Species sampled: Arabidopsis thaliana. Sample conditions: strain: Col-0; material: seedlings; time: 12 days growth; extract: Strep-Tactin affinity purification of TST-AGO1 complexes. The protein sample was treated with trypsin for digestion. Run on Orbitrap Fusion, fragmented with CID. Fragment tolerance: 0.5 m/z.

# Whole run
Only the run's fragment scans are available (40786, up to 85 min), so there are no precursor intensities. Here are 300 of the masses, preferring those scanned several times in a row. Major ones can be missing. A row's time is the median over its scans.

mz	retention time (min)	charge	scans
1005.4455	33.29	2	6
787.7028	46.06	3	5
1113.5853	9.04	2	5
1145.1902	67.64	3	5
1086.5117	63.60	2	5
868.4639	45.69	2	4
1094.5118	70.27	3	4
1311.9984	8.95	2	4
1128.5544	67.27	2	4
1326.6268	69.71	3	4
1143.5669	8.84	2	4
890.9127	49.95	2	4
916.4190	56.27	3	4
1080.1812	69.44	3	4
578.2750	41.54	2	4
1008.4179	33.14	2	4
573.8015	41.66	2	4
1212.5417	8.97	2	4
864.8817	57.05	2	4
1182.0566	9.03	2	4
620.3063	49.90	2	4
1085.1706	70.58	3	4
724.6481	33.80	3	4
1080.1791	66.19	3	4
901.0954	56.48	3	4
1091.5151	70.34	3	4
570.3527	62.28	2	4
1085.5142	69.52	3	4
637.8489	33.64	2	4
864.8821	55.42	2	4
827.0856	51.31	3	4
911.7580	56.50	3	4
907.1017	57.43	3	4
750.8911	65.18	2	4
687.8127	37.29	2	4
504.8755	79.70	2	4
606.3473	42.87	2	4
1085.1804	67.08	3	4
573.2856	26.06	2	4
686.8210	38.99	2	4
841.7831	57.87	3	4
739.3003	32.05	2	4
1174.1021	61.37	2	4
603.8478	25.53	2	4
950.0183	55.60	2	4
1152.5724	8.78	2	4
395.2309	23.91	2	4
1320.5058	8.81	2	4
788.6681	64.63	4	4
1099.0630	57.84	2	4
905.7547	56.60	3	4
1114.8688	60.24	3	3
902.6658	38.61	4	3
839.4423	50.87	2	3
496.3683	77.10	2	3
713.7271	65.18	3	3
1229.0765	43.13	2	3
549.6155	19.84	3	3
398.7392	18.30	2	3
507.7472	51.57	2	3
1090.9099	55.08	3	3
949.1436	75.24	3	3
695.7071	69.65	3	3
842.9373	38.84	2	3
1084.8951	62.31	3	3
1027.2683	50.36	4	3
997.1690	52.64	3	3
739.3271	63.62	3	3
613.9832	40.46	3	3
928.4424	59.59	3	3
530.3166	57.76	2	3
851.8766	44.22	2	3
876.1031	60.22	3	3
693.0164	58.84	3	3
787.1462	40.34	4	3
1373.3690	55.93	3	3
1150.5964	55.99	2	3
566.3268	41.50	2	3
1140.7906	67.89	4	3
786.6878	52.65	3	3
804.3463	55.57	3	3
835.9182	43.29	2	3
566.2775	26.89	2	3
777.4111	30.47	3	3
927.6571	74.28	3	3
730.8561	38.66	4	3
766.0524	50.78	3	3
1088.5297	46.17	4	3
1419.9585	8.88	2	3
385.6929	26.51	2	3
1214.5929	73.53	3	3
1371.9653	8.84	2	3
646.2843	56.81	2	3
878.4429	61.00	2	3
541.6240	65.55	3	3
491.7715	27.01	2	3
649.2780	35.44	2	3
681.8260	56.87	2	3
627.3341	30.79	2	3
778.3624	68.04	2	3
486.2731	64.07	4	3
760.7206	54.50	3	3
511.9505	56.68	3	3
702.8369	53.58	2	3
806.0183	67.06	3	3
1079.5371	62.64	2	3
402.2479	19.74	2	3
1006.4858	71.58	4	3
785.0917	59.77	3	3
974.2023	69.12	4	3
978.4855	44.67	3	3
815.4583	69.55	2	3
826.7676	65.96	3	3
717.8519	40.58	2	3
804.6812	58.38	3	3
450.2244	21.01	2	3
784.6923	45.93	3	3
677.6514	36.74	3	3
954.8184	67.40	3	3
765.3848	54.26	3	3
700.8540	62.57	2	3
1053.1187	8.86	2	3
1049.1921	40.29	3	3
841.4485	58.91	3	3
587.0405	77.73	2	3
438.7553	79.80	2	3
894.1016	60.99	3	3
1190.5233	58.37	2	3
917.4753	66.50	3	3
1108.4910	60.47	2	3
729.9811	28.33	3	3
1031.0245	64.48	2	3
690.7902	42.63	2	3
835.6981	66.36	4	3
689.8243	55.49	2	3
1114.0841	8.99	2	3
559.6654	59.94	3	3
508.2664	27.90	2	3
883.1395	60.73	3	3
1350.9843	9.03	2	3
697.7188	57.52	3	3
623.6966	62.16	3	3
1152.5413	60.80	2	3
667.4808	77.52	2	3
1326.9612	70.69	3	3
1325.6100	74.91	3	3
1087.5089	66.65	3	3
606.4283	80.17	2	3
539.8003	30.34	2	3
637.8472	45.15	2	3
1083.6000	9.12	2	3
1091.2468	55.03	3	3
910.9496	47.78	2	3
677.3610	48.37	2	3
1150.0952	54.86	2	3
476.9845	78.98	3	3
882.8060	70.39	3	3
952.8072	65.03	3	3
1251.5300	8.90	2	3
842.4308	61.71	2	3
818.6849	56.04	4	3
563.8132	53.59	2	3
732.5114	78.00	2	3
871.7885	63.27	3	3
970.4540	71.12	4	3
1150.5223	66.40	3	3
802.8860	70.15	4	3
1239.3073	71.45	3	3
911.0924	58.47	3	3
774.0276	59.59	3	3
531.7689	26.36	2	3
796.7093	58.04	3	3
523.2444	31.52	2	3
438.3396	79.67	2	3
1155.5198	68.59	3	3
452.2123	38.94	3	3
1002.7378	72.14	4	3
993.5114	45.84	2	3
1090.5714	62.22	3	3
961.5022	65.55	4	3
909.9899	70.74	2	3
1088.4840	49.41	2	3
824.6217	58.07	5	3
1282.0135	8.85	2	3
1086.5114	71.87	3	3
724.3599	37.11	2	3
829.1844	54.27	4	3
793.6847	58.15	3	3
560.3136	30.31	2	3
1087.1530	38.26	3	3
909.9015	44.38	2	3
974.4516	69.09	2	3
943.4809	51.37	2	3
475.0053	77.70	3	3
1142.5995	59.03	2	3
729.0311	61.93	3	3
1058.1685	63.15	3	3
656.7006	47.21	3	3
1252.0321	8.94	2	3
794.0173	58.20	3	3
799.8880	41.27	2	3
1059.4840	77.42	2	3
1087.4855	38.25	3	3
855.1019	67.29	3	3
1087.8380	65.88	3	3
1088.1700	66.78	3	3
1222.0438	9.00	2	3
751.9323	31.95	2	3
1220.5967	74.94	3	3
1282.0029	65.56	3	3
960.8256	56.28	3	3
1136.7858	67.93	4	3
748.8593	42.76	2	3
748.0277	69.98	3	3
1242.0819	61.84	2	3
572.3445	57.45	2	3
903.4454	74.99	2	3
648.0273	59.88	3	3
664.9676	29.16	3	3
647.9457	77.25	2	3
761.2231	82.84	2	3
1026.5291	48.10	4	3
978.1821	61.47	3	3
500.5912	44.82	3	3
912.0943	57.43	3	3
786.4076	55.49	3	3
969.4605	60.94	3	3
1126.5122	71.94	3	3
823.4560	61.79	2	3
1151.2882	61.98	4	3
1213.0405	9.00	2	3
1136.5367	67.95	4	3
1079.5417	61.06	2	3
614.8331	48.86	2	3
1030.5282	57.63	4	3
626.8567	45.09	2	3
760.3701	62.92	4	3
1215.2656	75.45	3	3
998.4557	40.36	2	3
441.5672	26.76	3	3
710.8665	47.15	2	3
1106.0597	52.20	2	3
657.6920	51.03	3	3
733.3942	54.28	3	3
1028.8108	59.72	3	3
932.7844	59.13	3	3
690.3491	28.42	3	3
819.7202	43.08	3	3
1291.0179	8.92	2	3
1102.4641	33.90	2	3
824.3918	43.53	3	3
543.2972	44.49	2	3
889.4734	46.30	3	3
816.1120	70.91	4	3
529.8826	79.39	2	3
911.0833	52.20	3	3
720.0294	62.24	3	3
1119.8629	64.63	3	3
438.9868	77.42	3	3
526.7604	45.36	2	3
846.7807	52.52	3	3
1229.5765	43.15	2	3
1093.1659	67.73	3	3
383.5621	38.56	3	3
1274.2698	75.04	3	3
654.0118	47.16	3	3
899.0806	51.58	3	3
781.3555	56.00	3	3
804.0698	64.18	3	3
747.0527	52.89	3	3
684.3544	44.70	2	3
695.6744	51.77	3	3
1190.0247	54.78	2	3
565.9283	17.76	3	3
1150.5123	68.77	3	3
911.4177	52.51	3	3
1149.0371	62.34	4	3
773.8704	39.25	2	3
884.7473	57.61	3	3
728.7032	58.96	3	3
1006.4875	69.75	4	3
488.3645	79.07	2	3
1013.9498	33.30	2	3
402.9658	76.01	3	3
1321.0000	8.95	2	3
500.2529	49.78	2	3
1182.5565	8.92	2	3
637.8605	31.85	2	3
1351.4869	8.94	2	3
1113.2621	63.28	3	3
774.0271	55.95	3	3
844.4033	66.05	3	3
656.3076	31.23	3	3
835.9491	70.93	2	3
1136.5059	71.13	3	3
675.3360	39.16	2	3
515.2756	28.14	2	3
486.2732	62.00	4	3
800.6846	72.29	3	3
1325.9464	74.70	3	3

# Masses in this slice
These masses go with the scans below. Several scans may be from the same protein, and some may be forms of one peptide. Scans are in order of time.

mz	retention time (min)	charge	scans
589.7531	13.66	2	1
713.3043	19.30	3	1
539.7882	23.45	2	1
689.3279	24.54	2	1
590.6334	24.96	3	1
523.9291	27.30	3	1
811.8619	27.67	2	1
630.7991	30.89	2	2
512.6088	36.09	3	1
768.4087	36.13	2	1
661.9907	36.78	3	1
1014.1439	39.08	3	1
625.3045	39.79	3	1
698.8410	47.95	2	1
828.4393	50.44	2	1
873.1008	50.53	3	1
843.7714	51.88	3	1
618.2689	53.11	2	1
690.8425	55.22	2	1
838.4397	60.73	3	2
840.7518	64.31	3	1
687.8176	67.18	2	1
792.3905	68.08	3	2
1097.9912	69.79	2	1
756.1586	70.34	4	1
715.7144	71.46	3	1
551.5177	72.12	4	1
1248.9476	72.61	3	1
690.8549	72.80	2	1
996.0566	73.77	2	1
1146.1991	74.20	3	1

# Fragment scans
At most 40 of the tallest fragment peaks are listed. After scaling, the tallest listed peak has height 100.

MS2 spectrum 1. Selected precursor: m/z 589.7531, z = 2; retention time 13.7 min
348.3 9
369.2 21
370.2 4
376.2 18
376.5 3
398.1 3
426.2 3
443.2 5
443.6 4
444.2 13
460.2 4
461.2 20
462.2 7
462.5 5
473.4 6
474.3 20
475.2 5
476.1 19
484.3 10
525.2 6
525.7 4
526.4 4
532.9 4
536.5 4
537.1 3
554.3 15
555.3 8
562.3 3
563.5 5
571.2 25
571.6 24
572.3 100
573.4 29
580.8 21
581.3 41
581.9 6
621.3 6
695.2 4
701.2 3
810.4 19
Fragment matches: 369.2 y3; 580.8 p-H2O++; 474.3 b8++; 810.4 b7; 444.2 b4; 484.3 y4; 348.3 b6++; 525.2 y9++; 621.3 y5; 370.2 y3 13C; 695.2 b6; 426.2 b4-H2O
Suggested sequence: [Acetyl]-SGQENHDHGR
Probability: 99%

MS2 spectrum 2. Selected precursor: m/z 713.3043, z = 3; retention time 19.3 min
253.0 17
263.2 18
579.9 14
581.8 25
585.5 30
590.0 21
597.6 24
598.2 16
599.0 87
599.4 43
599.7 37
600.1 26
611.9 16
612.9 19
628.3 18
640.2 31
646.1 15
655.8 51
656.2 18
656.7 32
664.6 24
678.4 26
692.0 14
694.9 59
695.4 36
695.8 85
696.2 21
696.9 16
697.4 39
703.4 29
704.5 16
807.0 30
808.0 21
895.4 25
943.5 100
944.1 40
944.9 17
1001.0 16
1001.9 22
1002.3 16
Fragment matches: 943.5 y18++; 640.2 b18+++; 807.0 b15++; 678.4 b13++; 895.4 y17++; 253.0 b2; 1001.0 y19++
Suggested sequence: HDPSSGSHSFSDNTRPAHDS
Probability: 90%

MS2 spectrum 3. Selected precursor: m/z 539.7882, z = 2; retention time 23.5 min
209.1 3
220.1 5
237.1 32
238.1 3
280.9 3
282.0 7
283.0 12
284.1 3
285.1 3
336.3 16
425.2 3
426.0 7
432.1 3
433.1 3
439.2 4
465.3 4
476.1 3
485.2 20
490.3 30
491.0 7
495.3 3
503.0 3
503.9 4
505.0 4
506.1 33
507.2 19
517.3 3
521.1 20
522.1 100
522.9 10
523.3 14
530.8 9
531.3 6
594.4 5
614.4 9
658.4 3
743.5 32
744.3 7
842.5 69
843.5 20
Fragment matches: 842.5 y8; 237.1 b2; 743.5 y7; 490.3 y9++; 843.5 y8 13C; 485.2 y5; 336.3 b3; 530.8 p-H2O++; 614.4 y6; 744.3 y7 13C; 594.4 b5; 220.1 b2-NH3; 465.3 b4; 209.1 a2
Suggested sequence: VHVEEPGGVR
Probability: 99%

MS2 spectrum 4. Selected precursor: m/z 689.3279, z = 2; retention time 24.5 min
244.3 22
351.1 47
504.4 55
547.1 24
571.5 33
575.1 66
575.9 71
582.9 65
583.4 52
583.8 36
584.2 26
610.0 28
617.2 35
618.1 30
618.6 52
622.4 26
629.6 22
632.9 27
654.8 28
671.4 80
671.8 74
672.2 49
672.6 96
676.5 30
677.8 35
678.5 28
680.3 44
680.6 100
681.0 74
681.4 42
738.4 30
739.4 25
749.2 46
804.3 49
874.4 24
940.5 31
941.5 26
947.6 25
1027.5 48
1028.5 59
Fragment matches: 680.6 p-H2O++; 575.1 y5; 582.9 y10++; 504.4 y4; 618.6 y11++; 1027.5 y9; 351.1 b4; 940.5 y8; 738.4 y6; 622.4 b7-H2O; 874.4 b9; 244.3 y2
Suggested sequence: AAAHSSDYAPYPK
Probability: 99%

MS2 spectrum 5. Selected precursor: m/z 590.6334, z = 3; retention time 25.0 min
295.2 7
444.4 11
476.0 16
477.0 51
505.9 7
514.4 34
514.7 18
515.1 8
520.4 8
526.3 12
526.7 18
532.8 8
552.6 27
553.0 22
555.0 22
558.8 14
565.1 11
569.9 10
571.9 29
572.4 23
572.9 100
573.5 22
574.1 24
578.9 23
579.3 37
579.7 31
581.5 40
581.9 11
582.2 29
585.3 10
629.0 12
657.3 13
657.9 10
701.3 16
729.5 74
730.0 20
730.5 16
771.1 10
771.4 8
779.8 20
Fragment matches: 729.5 y15++; 514.4 b6; 779.8 y16++; 701.3 y14++; 657.3 y13++; 629.0 y12++; 295.2 b3-H2O
Suggested sequence: NPTGSGPQSVDRADAVAK
Probability: 90%

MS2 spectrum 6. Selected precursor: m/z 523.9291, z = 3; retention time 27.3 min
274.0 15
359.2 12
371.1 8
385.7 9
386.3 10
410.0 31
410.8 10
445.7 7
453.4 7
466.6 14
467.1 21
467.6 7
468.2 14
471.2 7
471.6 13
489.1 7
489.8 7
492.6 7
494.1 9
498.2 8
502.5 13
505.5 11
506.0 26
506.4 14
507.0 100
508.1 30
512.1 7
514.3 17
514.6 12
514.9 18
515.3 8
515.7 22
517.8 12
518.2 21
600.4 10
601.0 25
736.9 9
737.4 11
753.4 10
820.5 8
Fragment matches: 518.2 p-H2O+++; 600.4 y10++; 736.9 y13++; 371.1 b4; 471.2 y4; 453.4 y4-H2O
Suggested sequence: PGSEPSETQWPAKR
Probability: 90%

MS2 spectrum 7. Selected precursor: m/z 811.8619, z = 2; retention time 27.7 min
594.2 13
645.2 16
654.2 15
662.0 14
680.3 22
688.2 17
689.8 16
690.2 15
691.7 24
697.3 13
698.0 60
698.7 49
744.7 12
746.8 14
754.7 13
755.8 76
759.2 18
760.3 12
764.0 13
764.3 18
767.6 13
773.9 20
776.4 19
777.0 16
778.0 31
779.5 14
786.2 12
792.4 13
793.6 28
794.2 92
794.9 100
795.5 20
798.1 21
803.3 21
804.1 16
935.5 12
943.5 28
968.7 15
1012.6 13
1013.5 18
Fragment matches: 755.8 y15++; 943.5 b10; 680.3 y6; 1013.5 b11-NH3; 688.2 b7; 935.5 y9
Suggested sequence: [Acetyl]-ASATSNNPASSSM[Oxidation]SPR
Probability: 90%

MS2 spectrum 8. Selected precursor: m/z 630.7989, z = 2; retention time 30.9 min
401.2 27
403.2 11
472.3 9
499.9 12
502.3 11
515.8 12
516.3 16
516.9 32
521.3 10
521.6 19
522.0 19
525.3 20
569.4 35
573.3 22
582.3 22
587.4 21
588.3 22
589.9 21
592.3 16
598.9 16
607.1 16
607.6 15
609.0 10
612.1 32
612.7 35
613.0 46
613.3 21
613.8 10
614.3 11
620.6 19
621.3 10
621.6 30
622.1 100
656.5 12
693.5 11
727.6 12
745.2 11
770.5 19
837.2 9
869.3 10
Fragment matches: 622.1 p-H2O++; 569.4 y5; 401.2 y3; 588.3 b5-NH3; 587.4 b5-H2O; 770.5 y7; 499.9 y9++; 656.5 y6; 472.3 y4
Suggested sequence: FDEVNSPAPER
Probability: 99%

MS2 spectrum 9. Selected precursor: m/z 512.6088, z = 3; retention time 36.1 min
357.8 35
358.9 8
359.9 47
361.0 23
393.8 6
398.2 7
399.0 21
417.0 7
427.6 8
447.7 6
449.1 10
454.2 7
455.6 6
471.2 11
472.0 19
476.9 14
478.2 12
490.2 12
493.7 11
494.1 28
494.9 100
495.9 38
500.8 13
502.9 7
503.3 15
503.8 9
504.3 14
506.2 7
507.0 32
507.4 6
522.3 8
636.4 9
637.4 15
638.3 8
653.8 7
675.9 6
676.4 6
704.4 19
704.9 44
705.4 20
Fragment matches: 704.4 y12++; 637.4 y5; 638.3 y5 13C; 522.3 y4; 393.8 b7++; 675.9 y11++
Suggested sequence: KGLTKEEIDEAFR
Probability: 99%

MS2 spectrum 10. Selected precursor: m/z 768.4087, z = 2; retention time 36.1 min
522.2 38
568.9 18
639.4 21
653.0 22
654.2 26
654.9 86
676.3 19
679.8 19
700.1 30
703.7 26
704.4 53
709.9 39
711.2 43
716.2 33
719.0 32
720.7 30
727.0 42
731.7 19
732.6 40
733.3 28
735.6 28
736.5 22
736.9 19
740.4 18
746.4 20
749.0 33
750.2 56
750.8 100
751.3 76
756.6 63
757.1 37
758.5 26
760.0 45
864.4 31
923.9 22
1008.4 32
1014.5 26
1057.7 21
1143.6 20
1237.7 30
Fragment matches: 750.2 y6; 704.4 y12++; 522.2 y4; 1008.4 y8; 1237.7 y10; 733.3 y6-NH3; 1014.5 b9; 639.4 b6-H2O; 1143.6 b10; 568.9 y9++
Suggested sequence: KGLTKEEIDEAFR
Probability: 99%

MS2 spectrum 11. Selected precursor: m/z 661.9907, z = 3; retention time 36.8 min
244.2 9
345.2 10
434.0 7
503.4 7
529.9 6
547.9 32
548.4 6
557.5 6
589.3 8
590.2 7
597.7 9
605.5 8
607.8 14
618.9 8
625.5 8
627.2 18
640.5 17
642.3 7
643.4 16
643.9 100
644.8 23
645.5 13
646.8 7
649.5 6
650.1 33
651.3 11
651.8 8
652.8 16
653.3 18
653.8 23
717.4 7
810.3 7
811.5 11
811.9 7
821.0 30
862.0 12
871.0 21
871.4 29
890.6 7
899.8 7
Fragment matches: 871.4 b18++; 653.3 b13-H2O++; 640.5 y13-H2O++; 643.4 y7-H2O; 862.0 b18-H2O++; 811.5 b17-H2O++; 345.2 y3; 244.2 y2; 597.7 b12++; 890.6 y18-H2O++; 899.8 y18++; 503.4 y5; 649.5 y13++
Suggested sequence: SVDGKISDASFSEASSATPK
Probability: 90%

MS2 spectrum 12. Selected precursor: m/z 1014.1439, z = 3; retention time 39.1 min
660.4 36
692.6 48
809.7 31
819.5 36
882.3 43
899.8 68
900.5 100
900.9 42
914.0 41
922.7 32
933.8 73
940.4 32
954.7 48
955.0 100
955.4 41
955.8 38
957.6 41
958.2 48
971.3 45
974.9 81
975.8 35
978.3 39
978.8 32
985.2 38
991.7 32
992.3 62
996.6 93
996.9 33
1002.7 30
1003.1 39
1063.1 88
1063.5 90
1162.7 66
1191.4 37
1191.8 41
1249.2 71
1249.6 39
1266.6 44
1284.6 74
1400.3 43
Fragment matches: 1063.5 y20++; 954.7 b21++; 955.4 y18++; 1191.8 y23++
Suggested sequence: NGASGSANGTVSQPSAQ[Deamidated]GSFTELPSHNPSPR
Probability: 15%
Next best: NGASGSANGTVSQPSAQGSFTELPSHN[Deamidated]PSPR (prob. 10%); NGASGSANGTVSQ[Deamidated]PSAQGSFTELPSHNPSPR (prob. 10%); NGASGSAN[Deamidated]GTVSQPSAQGSFTELPSHNPSPR (prob. 10%)
Localization is not certain.

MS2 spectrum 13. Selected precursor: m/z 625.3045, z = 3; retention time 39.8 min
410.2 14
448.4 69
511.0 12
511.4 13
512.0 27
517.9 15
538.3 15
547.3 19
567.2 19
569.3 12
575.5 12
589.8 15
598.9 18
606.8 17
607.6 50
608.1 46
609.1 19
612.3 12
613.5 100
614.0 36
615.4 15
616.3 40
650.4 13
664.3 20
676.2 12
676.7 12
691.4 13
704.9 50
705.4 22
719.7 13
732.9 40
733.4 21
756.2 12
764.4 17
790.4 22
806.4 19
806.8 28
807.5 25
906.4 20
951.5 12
Fragment matches: 448.4 y4; 704.9 b13-H2O++; 807.5 b7; 790.4 b7-NH3 or y15-H2O++; 906.4 b8; 664.3 b12++; 547.3 y5; 598.9 y11++; 764.4 b14++; 691.4 y7; 756.2 y14++
Suggested sequence: IYSADQEVYNGSVTTAR
Probability: 90%

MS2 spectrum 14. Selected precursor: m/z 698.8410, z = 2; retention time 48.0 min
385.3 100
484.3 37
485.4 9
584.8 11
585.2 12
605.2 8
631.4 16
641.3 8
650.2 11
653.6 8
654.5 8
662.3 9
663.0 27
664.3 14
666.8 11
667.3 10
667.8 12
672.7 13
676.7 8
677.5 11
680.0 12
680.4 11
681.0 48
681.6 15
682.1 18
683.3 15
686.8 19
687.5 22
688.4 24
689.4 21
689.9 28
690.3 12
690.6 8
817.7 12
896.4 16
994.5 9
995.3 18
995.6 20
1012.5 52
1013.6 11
Fragment matches: 385.3 y3; 1012.5 b9; 484.3 y4; 689.9 p-H2O++; 688.4 y6; 631.4 y5; 896.4 b8-NH3; 1013.6 b9 13C; 485.4 y4 13C; 994.5 b9-H2O
Suggested sequence: GFM[Oxidation]NNEGFVPLR
Probability: 90%

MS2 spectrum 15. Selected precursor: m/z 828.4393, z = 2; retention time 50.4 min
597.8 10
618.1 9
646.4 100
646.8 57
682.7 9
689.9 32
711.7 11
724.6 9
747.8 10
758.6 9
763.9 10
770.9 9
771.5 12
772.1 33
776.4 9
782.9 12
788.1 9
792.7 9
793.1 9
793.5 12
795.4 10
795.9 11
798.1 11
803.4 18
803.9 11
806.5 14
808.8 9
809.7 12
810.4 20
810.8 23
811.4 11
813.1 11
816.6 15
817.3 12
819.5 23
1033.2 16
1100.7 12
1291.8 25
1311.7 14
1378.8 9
Fragment matches: 646.4 b6; 646.8 y13++; 689.9 y14++; 1291.8 y13; 819.5 p-H2O++; 1311.7 b13; 771.5 y15++; 711.7 y7; 1378.8 y14
Suggested sequence: NYSPPSIDAVGPIPTK
Probability: 99%

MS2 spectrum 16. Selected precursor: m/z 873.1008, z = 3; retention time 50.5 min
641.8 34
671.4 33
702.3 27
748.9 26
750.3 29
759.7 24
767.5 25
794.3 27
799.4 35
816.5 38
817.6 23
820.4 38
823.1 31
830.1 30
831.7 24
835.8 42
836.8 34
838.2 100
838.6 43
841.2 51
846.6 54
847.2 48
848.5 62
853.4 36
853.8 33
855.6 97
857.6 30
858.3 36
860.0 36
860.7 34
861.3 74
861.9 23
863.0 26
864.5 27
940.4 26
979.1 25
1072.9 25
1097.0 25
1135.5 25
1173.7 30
Fragment matches: 846.6 y8; 860.0 y17++; 799.4 b8; 641.8 b13++; 831.7 y16++
Suggested sequence: RPSNGASEVGPVMGASSWPALSETTK picked at isotope +1
Probability: 60%

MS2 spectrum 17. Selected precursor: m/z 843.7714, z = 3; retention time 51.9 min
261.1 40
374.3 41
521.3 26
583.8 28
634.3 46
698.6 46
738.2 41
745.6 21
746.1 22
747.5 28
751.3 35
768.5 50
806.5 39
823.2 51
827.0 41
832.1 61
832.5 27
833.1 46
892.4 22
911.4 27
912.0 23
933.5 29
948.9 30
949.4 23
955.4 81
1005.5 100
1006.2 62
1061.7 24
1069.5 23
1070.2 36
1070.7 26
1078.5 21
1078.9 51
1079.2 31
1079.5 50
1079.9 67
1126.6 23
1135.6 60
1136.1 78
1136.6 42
Fragment matches: 1005.5 y19++ or b18++; 1078.9 y20++; 1079.5 y10; 698.6 y13++; 634.3 y6; 374.3 b3; 261.1 b2; 948.9 b17++; 583.8 y11++; 747.5 y7; 911.4 y17++; 521.3 y5 or b4; 1069.5 b19++ or y20-H2O++; 1126.6 y21-NH3++ or y21-H2O++; 892.4 b16++
Suggested sequence: LFLFTSKPEATQSM[Oxidation]GQILESSAK
Probability: 99%

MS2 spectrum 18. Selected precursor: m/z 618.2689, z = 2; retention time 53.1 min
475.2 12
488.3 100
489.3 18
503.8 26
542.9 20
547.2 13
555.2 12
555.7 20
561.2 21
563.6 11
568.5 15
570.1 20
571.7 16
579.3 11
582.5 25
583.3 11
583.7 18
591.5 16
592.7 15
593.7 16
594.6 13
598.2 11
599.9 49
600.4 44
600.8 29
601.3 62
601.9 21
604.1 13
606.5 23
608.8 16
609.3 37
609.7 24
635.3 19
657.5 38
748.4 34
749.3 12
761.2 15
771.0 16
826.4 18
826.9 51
Fragment matches: 488.3 y4; 601.3 y5; 609.3 p-H2O++; 748.4 b6; 635.3 b5; 489.3 y4 13C; 761.2 y6; 475.2 b4; 749.3 b6 13C
Suggested sequence: [Gln->pyro-Glu]-QTFDC[Carbamidomethyl]LPDEK
Probability: 90%

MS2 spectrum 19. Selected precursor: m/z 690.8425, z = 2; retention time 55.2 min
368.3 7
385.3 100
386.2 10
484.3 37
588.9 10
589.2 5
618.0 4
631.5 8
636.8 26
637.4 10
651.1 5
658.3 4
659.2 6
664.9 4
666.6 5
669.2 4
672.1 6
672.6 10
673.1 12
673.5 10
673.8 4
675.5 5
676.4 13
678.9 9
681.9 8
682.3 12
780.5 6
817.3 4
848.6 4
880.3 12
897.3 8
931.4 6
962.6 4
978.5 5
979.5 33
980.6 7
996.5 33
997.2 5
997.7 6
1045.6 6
Compared with scan 14, the neutral mass is about 16.00 Da lighter. The peaks in common include that scan's y3, y4 and y5. Moved by the same mass: scan 14's b9 to 996.5.
Fragment matches: 385.3 y3; 484.3 y4; 996.5 b9; 979.5 b9-NH3; 676.4 b6-NH3; 880.3 b8-NH3; 588.9 y10++; 386.2 y3 13C; 631.5 y5; 681.9 p-H2O++; 897.3 b8; 368.3 y3-NH3; 980.6 b9-NH3 13C; 1045.6 y9; 931.4 y8; 978.5 b9-H2O
Suggested sequence: GFMNNEGFVPLR
Probability: 99%

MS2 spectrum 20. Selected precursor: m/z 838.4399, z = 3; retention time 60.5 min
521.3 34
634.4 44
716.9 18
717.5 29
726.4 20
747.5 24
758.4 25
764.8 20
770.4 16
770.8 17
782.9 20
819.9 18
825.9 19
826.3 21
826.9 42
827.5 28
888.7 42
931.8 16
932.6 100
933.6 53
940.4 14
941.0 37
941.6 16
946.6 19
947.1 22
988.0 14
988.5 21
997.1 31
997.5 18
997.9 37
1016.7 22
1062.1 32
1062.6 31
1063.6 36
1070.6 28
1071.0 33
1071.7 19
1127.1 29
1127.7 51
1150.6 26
Compared with scan 17, the neutral mass is about 15.99 Da lighter. Recurring here: that scan's y6 and y7. Moved by the same mass, divided by the ion's charge: that scan's y20++ to 1070.6.
Fragment matches: 932.6 y9; 933.6 y9 13C; 634.4 y6; 1063.6 y10 or b9; 521.3 y5 or b4; 997.1 y19++ or b18++; 1127.1 y21++; 1070.6 y20++; 1150.6 y11; 747.5 y7; 946.6 y18++; 819.9 b15++; 716.9 b13-H2O++ or y14-H2O++; 940.4 b17++
Suggested sequence: LFLFTSKPEATQSMGQILESSAK
Probability: 99%

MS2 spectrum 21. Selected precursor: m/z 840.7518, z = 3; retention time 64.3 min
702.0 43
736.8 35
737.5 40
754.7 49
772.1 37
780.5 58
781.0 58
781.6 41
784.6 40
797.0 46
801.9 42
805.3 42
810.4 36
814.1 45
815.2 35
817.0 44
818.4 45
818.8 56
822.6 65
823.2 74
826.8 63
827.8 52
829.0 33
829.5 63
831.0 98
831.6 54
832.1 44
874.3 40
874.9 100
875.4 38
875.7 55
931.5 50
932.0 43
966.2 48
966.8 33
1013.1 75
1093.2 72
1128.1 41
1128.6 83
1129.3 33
Fragment matches: 831.0 y16++; 780.5 y15++; 1128.1 y21++
Suggested sequence: TYAC[Carbamidomethyl]YLSTSAGPVLGVMYLSTHK picked at isotope +1
Probability: 80%

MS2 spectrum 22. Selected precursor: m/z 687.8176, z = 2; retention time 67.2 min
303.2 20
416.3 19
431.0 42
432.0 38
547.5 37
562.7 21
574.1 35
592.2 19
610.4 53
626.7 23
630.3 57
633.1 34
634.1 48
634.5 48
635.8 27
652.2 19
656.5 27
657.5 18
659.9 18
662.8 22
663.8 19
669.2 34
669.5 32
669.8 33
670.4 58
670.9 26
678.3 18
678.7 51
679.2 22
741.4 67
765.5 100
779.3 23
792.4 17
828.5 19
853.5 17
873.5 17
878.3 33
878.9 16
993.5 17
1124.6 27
Fragment matches: 765.5 y6; 741.4 b6; 610.4 b5; 678.7 p-H2O++; 634.5 y5; 547.5 y4; 878.3 y7; 1124.6 y9; 562.7 y9++; 303.2 y2; 828.5 b7; 416.3 y3; 592.2 b5-H2O; 993.5 y8
Suggested sequence: SYMDIMSMIQR
Probability: 99%

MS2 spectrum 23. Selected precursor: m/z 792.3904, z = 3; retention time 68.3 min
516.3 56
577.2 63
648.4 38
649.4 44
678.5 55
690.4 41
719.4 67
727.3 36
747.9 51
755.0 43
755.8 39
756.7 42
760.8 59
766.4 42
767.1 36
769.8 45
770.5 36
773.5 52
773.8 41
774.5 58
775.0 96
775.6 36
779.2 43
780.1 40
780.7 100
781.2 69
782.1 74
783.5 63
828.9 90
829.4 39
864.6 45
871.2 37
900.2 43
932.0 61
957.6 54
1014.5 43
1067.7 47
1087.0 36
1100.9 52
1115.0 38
Fragment matches: 828.9 b16++; 719.4 y7; 577.2 y5; 957.6 b19++; 1100.9 b22++; 1067.7 y21++; 864.6 b17++; 900.2 b18++; 648.4 y6
Suggested sequence: KISDGDLQDVLMAAQAAADSAER
Probability: 90%

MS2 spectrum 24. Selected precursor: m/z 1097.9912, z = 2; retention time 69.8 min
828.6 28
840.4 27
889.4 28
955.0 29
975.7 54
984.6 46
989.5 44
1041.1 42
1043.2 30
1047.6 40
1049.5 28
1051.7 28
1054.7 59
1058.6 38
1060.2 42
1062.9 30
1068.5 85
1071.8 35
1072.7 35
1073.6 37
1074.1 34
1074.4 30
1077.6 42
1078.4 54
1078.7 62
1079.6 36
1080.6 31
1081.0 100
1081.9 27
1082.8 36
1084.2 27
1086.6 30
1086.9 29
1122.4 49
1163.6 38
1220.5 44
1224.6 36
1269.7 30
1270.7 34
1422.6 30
Fragment matches: 975.7 y8; 1122.4 y9; 1220.5 b10; 1073.6 b9; 1269.7 y10
Suggested sequence: MSNYDTDVFM[Oxidation]PIFDDIQK
Probability: 60%

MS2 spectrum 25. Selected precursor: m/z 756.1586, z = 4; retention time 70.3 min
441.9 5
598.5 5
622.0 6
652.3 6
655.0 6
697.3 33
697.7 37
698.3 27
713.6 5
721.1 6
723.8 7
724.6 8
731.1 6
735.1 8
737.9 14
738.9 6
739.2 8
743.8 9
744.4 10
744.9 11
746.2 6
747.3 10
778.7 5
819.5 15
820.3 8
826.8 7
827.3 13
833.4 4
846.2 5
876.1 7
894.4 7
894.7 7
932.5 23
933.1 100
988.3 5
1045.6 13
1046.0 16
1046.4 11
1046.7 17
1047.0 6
Fragment matches: 697.7 y19+++; 932.5 b9; 1046.0 y19++; 819.5 b8; 820.3 b8 13C; 876.1 y16++
Suggested sequence: LIDSDGSMIPELINSLELVRPSGRPQGK
Probability: 90%

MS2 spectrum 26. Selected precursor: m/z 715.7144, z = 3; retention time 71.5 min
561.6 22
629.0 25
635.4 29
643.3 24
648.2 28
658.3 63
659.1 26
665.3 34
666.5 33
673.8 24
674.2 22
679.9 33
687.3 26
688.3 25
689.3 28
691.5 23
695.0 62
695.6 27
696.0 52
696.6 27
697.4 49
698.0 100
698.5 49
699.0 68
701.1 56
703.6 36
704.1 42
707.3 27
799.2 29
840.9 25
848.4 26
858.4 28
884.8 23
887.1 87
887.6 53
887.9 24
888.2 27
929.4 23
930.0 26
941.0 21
Fragment matches: 887.1 y17++; 658.3 y6; 679.9 b13++; 635.4 b12-H2O++; 858.4 y8; 629.0 y12++; 929.4 b18++
Suggested sequence: SWVPPQPPPVAMAEAVEAIR
Probability: 90%

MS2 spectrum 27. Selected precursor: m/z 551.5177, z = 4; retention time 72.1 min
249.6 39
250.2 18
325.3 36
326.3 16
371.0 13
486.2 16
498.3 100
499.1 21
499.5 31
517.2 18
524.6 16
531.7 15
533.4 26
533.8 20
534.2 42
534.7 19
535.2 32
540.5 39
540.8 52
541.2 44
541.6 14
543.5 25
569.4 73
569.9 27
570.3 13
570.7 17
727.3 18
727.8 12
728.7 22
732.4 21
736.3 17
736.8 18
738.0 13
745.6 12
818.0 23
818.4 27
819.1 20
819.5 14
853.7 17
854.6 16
Fragment matches: none
Suggested sequence: no reliable match

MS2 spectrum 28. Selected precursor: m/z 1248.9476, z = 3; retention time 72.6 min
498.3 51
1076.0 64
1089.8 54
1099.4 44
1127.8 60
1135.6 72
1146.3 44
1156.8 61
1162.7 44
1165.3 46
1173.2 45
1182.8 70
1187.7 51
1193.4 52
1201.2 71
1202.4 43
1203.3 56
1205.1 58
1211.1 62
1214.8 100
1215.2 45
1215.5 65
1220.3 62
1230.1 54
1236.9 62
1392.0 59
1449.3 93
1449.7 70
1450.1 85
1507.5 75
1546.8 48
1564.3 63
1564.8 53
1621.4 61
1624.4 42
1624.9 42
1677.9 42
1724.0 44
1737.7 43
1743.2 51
Fragment matches: 1564.3 y28++; 1156.8 y20++; 1089.8 y9; 498.3 y4; 1724.0 y15
Suggested sequence: C[Carbamidomethyl]TENLDDPSDADVYKPSLGYISTLNSYNLPILR picked at isotope +1
Probability: 30%
Next best: C[Carbamidomethyl]TENLDDPSDADVYKPSLGYISTLN[Deamidated]SYNLPILR (prob. 5%); C[Carbamidomethyl]TENLDDPSDADVYKPSLGYISTLNSYN[Deamidated]LPILR (prob. 5%)

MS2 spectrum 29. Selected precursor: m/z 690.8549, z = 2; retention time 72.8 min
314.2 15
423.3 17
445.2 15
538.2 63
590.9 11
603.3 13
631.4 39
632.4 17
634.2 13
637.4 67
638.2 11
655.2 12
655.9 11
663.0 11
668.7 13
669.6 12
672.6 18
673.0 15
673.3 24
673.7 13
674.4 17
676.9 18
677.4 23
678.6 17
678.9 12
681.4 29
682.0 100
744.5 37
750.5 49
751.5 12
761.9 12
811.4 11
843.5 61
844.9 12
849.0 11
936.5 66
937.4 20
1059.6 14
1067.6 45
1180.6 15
Fragment matches: 682.0 p-H2O++; 637.4 y5; 936.5 y7; 538.2 y4; 843.5 b7; 750.5 y6; 1067.6 y8; 631.4 b5; 744.5 b6; 937.4 y7 13C; 632.4 b5 13C; 423.3 y3; 314.2 b3; 1180.6 y9; 445.2 b4; 1059.6 b9; 751.5 y6 13C; 590.9 y9++
Suggested sequence: AEIMWLVDTFR
Probability: 99%

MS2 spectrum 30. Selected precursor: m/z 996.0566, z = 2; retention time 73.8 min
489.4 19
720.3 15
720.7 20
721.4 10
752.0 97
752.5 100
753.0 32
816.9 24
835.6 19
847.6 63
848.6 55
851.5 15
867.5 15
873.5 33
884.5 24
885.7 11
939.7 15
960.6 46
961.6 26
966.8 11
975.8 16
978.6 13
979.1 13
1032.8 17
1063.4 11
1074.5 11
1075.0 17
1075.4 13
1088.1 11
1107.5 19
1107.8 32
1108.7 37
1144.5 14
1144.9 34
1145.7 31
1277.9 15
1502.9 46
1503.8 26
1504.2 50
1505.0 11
Fragment matches: 752.0 y14++; 847.6 y8; 1502.9 y14; 960.6 y9; 1144.9 b10; 1107.8 y10; 1145.7 b10 13C; 961.6 y9 13C; 1503.8 y14 13C; 884.5 b8; 816.9 y15++; 489.4 b4; 867.5 b8-NH3; 1277.9 y12; 885.7 b8 13C
Suggested sequence: FVIEPQGLFLPTFLNAGK
Probability: 90%

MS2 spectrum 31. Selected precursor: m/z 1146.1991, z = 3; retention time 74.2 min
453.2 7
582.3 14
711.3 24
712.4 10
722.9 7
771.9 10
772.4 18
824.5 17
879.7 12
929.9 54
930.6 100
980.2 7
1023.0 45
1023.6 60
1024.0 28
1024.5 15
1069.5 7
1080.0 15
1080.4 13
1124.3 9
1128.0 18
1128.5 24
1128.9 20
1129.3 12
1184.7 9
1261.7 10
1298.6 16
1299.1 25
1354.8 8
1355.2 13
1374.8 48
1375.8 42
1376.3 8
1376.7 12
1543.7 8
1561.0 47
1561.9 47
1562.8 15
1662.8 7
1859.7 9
Fragment matches: 930.6 b17-H2O++; 1374.8 b12; 1561.0 b14; 1561.9 b14 13C; 1375.8 b12 13C; 711.3 y5; 824.5 y6; 582.3 y4; 712.4 y5 13C; 1261.7 b11; 771.9 b14-H2O++; 1543.7 b14-NH3; 453.2 y3
Suggested sequence: YQLPSEDLDSLISVTTDEDLDNM[Oxidation]IEEYDR picked at isotope +2
Probability: 70%
Next best: YQLPSEDLDSLISVTTDEDLDN[Deamidated]M[Oxidation]IEEYDR picked at isotope +1 (prob. 10%)
A deamidated peptide is hard to tell from a heavier isotope of the unmodified one.

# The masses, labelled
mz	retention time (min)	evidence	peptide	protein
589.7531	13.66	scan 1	[Acetyl]-SGQENHDHGR	FIP1
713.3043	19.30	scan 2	HDPSSGSHSFSDNTRPAHDS	Regulator of Vps4 activity in the MVB pathway protein (A0A5S9WJ72)
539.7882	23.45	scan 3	VHVEEPGGVR	PB1 domain-containing protein (A0A654EQW2)
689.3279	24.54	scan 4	AAAHSSDYAPYPK	FIP1
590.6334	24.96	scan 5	NPTGSGPQSVDRADAVAK	LARP1C
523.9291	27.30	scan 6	PGSEPSETQWPAKR	ALATS
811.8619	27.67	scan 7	[Acetyl]-ASATSNNPASSSM[Oxidation]SPR	LARP1C
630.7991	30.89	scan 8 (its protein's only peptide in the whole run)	FDEVNSPAPER	non-specific serine/threonine protein kinase (Q8GUH5) (rests on one peptide)
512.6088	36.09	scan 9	KGLTKEEIDEAFR	PEX14
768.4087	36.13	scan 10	KGLTKEEIDEAFR	PEX14
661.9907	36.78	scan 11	SVDGKISDASFSEASSATPK	AHASS1
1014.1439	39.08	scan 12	NGASGSANGTVSQPSAQ[Deamidated]GSFTELPSHNPSPR (only a guess)	LARP1C, if the peptide is right
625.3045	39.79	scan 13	IYSADQEVYNGSVTTAR	PEX14
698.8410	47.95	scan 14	GFM[Oxidation]NNEGFVPLR	LARP1C
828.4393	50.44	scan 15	NYSPPSIDAVGPIPTK	Regulator of Vps4 activity in the MVB pathway protein (A0A5S9WJ72)
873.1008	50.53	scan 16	RPSNGASEVGPVMGASSWPALSETTK picked at isotope +1 (uncertain)	LARP1C, if the peptide is right
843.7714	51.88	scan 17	LFLFTSKPEATQSM[Oxidation]GQILESSAK	PB1 domain-containing protein (A0A654EQW2)
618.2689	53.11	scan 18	[Gln->pyro-Glu]-QTFDC[Carbamidomethyl]LPDEK	FIP1
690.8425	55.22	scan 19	GFMNNEGFVPLR	LARP1C
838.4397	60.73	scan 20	LFLFTSKPEATQSMGQILESSAK	PB1 domain-containing protein (A0A654EQW2)
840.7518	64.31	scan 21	TYAC[Carbamidomethyl]YLSTSAGPVLGVMYLSTHK picked at isotope +1 (uncertain)	FIP1, if the peptide is right
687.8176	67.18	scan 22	SYMDIMSMIQR	PEX14
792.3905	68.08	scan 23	KISDGDLQDVLMAAQAAADSAER	Regulator of Vps4 activity in the MVB pathway protein (A0A5S9WJ72)
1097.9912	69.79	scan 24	MSNYDTDVFM[Oxidation]PIFDDIQK (uncertain)	ALATS, if the peptide is right
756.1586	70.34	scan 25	LIDSDGSMIPELINSLELVRPSGRPQGK	Calcium-dependent lipid-binding (CaLB domain) family protein (Q9LNV0)
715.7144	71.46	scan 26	SWVPPQPPPVAMAEAVEAIR	PEX14
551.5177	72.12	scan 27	unknown	-
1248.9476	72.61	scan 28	C[Carbamidomethyl]TENLDDPSDADVYKPSLGYISTLNSYNLPILR picked at isotope +1 (only a guess)	CRB, if the peptide is right
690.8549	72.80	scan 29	AEIMWLVDTFR	AHASS1
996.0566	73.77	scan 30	FVIEPQGLFLPTFLNAGK	CRB
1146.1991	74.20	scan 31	YQLPSEDLDSLISVTTDEDLDNM[Oxidation]IEEYDR picked at isotope +2 (uncertain)	PB1 domain-containing protein (A0A654EQW2)

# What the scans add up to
- Scans 1, 4 and 18: 3 peptides of GEM-like protein 1 (FIP1, Q9SE96). These scans cover residues 2-11, 25-37 and 142-151 of its 259 residues. Scan 21 may belong here too.
- Scans 2, 15 and 23: 3 peptides of Regulator of Vps4 activity in the MVB pathway protein (C24_LOCUS3361, A0A5S9WJ72). These scans cover residues 325-340, 351-373 and 600-619 of its 619 residues.
- Scans 3, 17, 20 and 31: 3 peptides of PB1 domain-containing protein (AN1_LOCUS7164, A0A654EQW2). These scans cover residues 133-161, 176-198 and 308-317 of its 720 residues.
- Scans 5, 7, 14 and 19: 3 peptides of La-related protein 1C (LARP1C, Q94K80). These scans cover residues 2-17, 394-405 and 454-471 of its 523 residues. Scans 12 and 16 may belong here too.
- Scans 9, 10, 13, 22 and 26: 4 peptides of Peroxisomal membrane protein PEX14 (PEX14, Q9FXT6). These scans cover residues 85-97, 276-292, 328-338 and 427-446 of its 507 residues.
- Scans 11 and 29: 2 peptides of Acetolactate synthase small subunit 1, chloroplastic (AHASS1, Q93YZ7). These scans cover residues 62-81 and 181-191 of its 491 residues.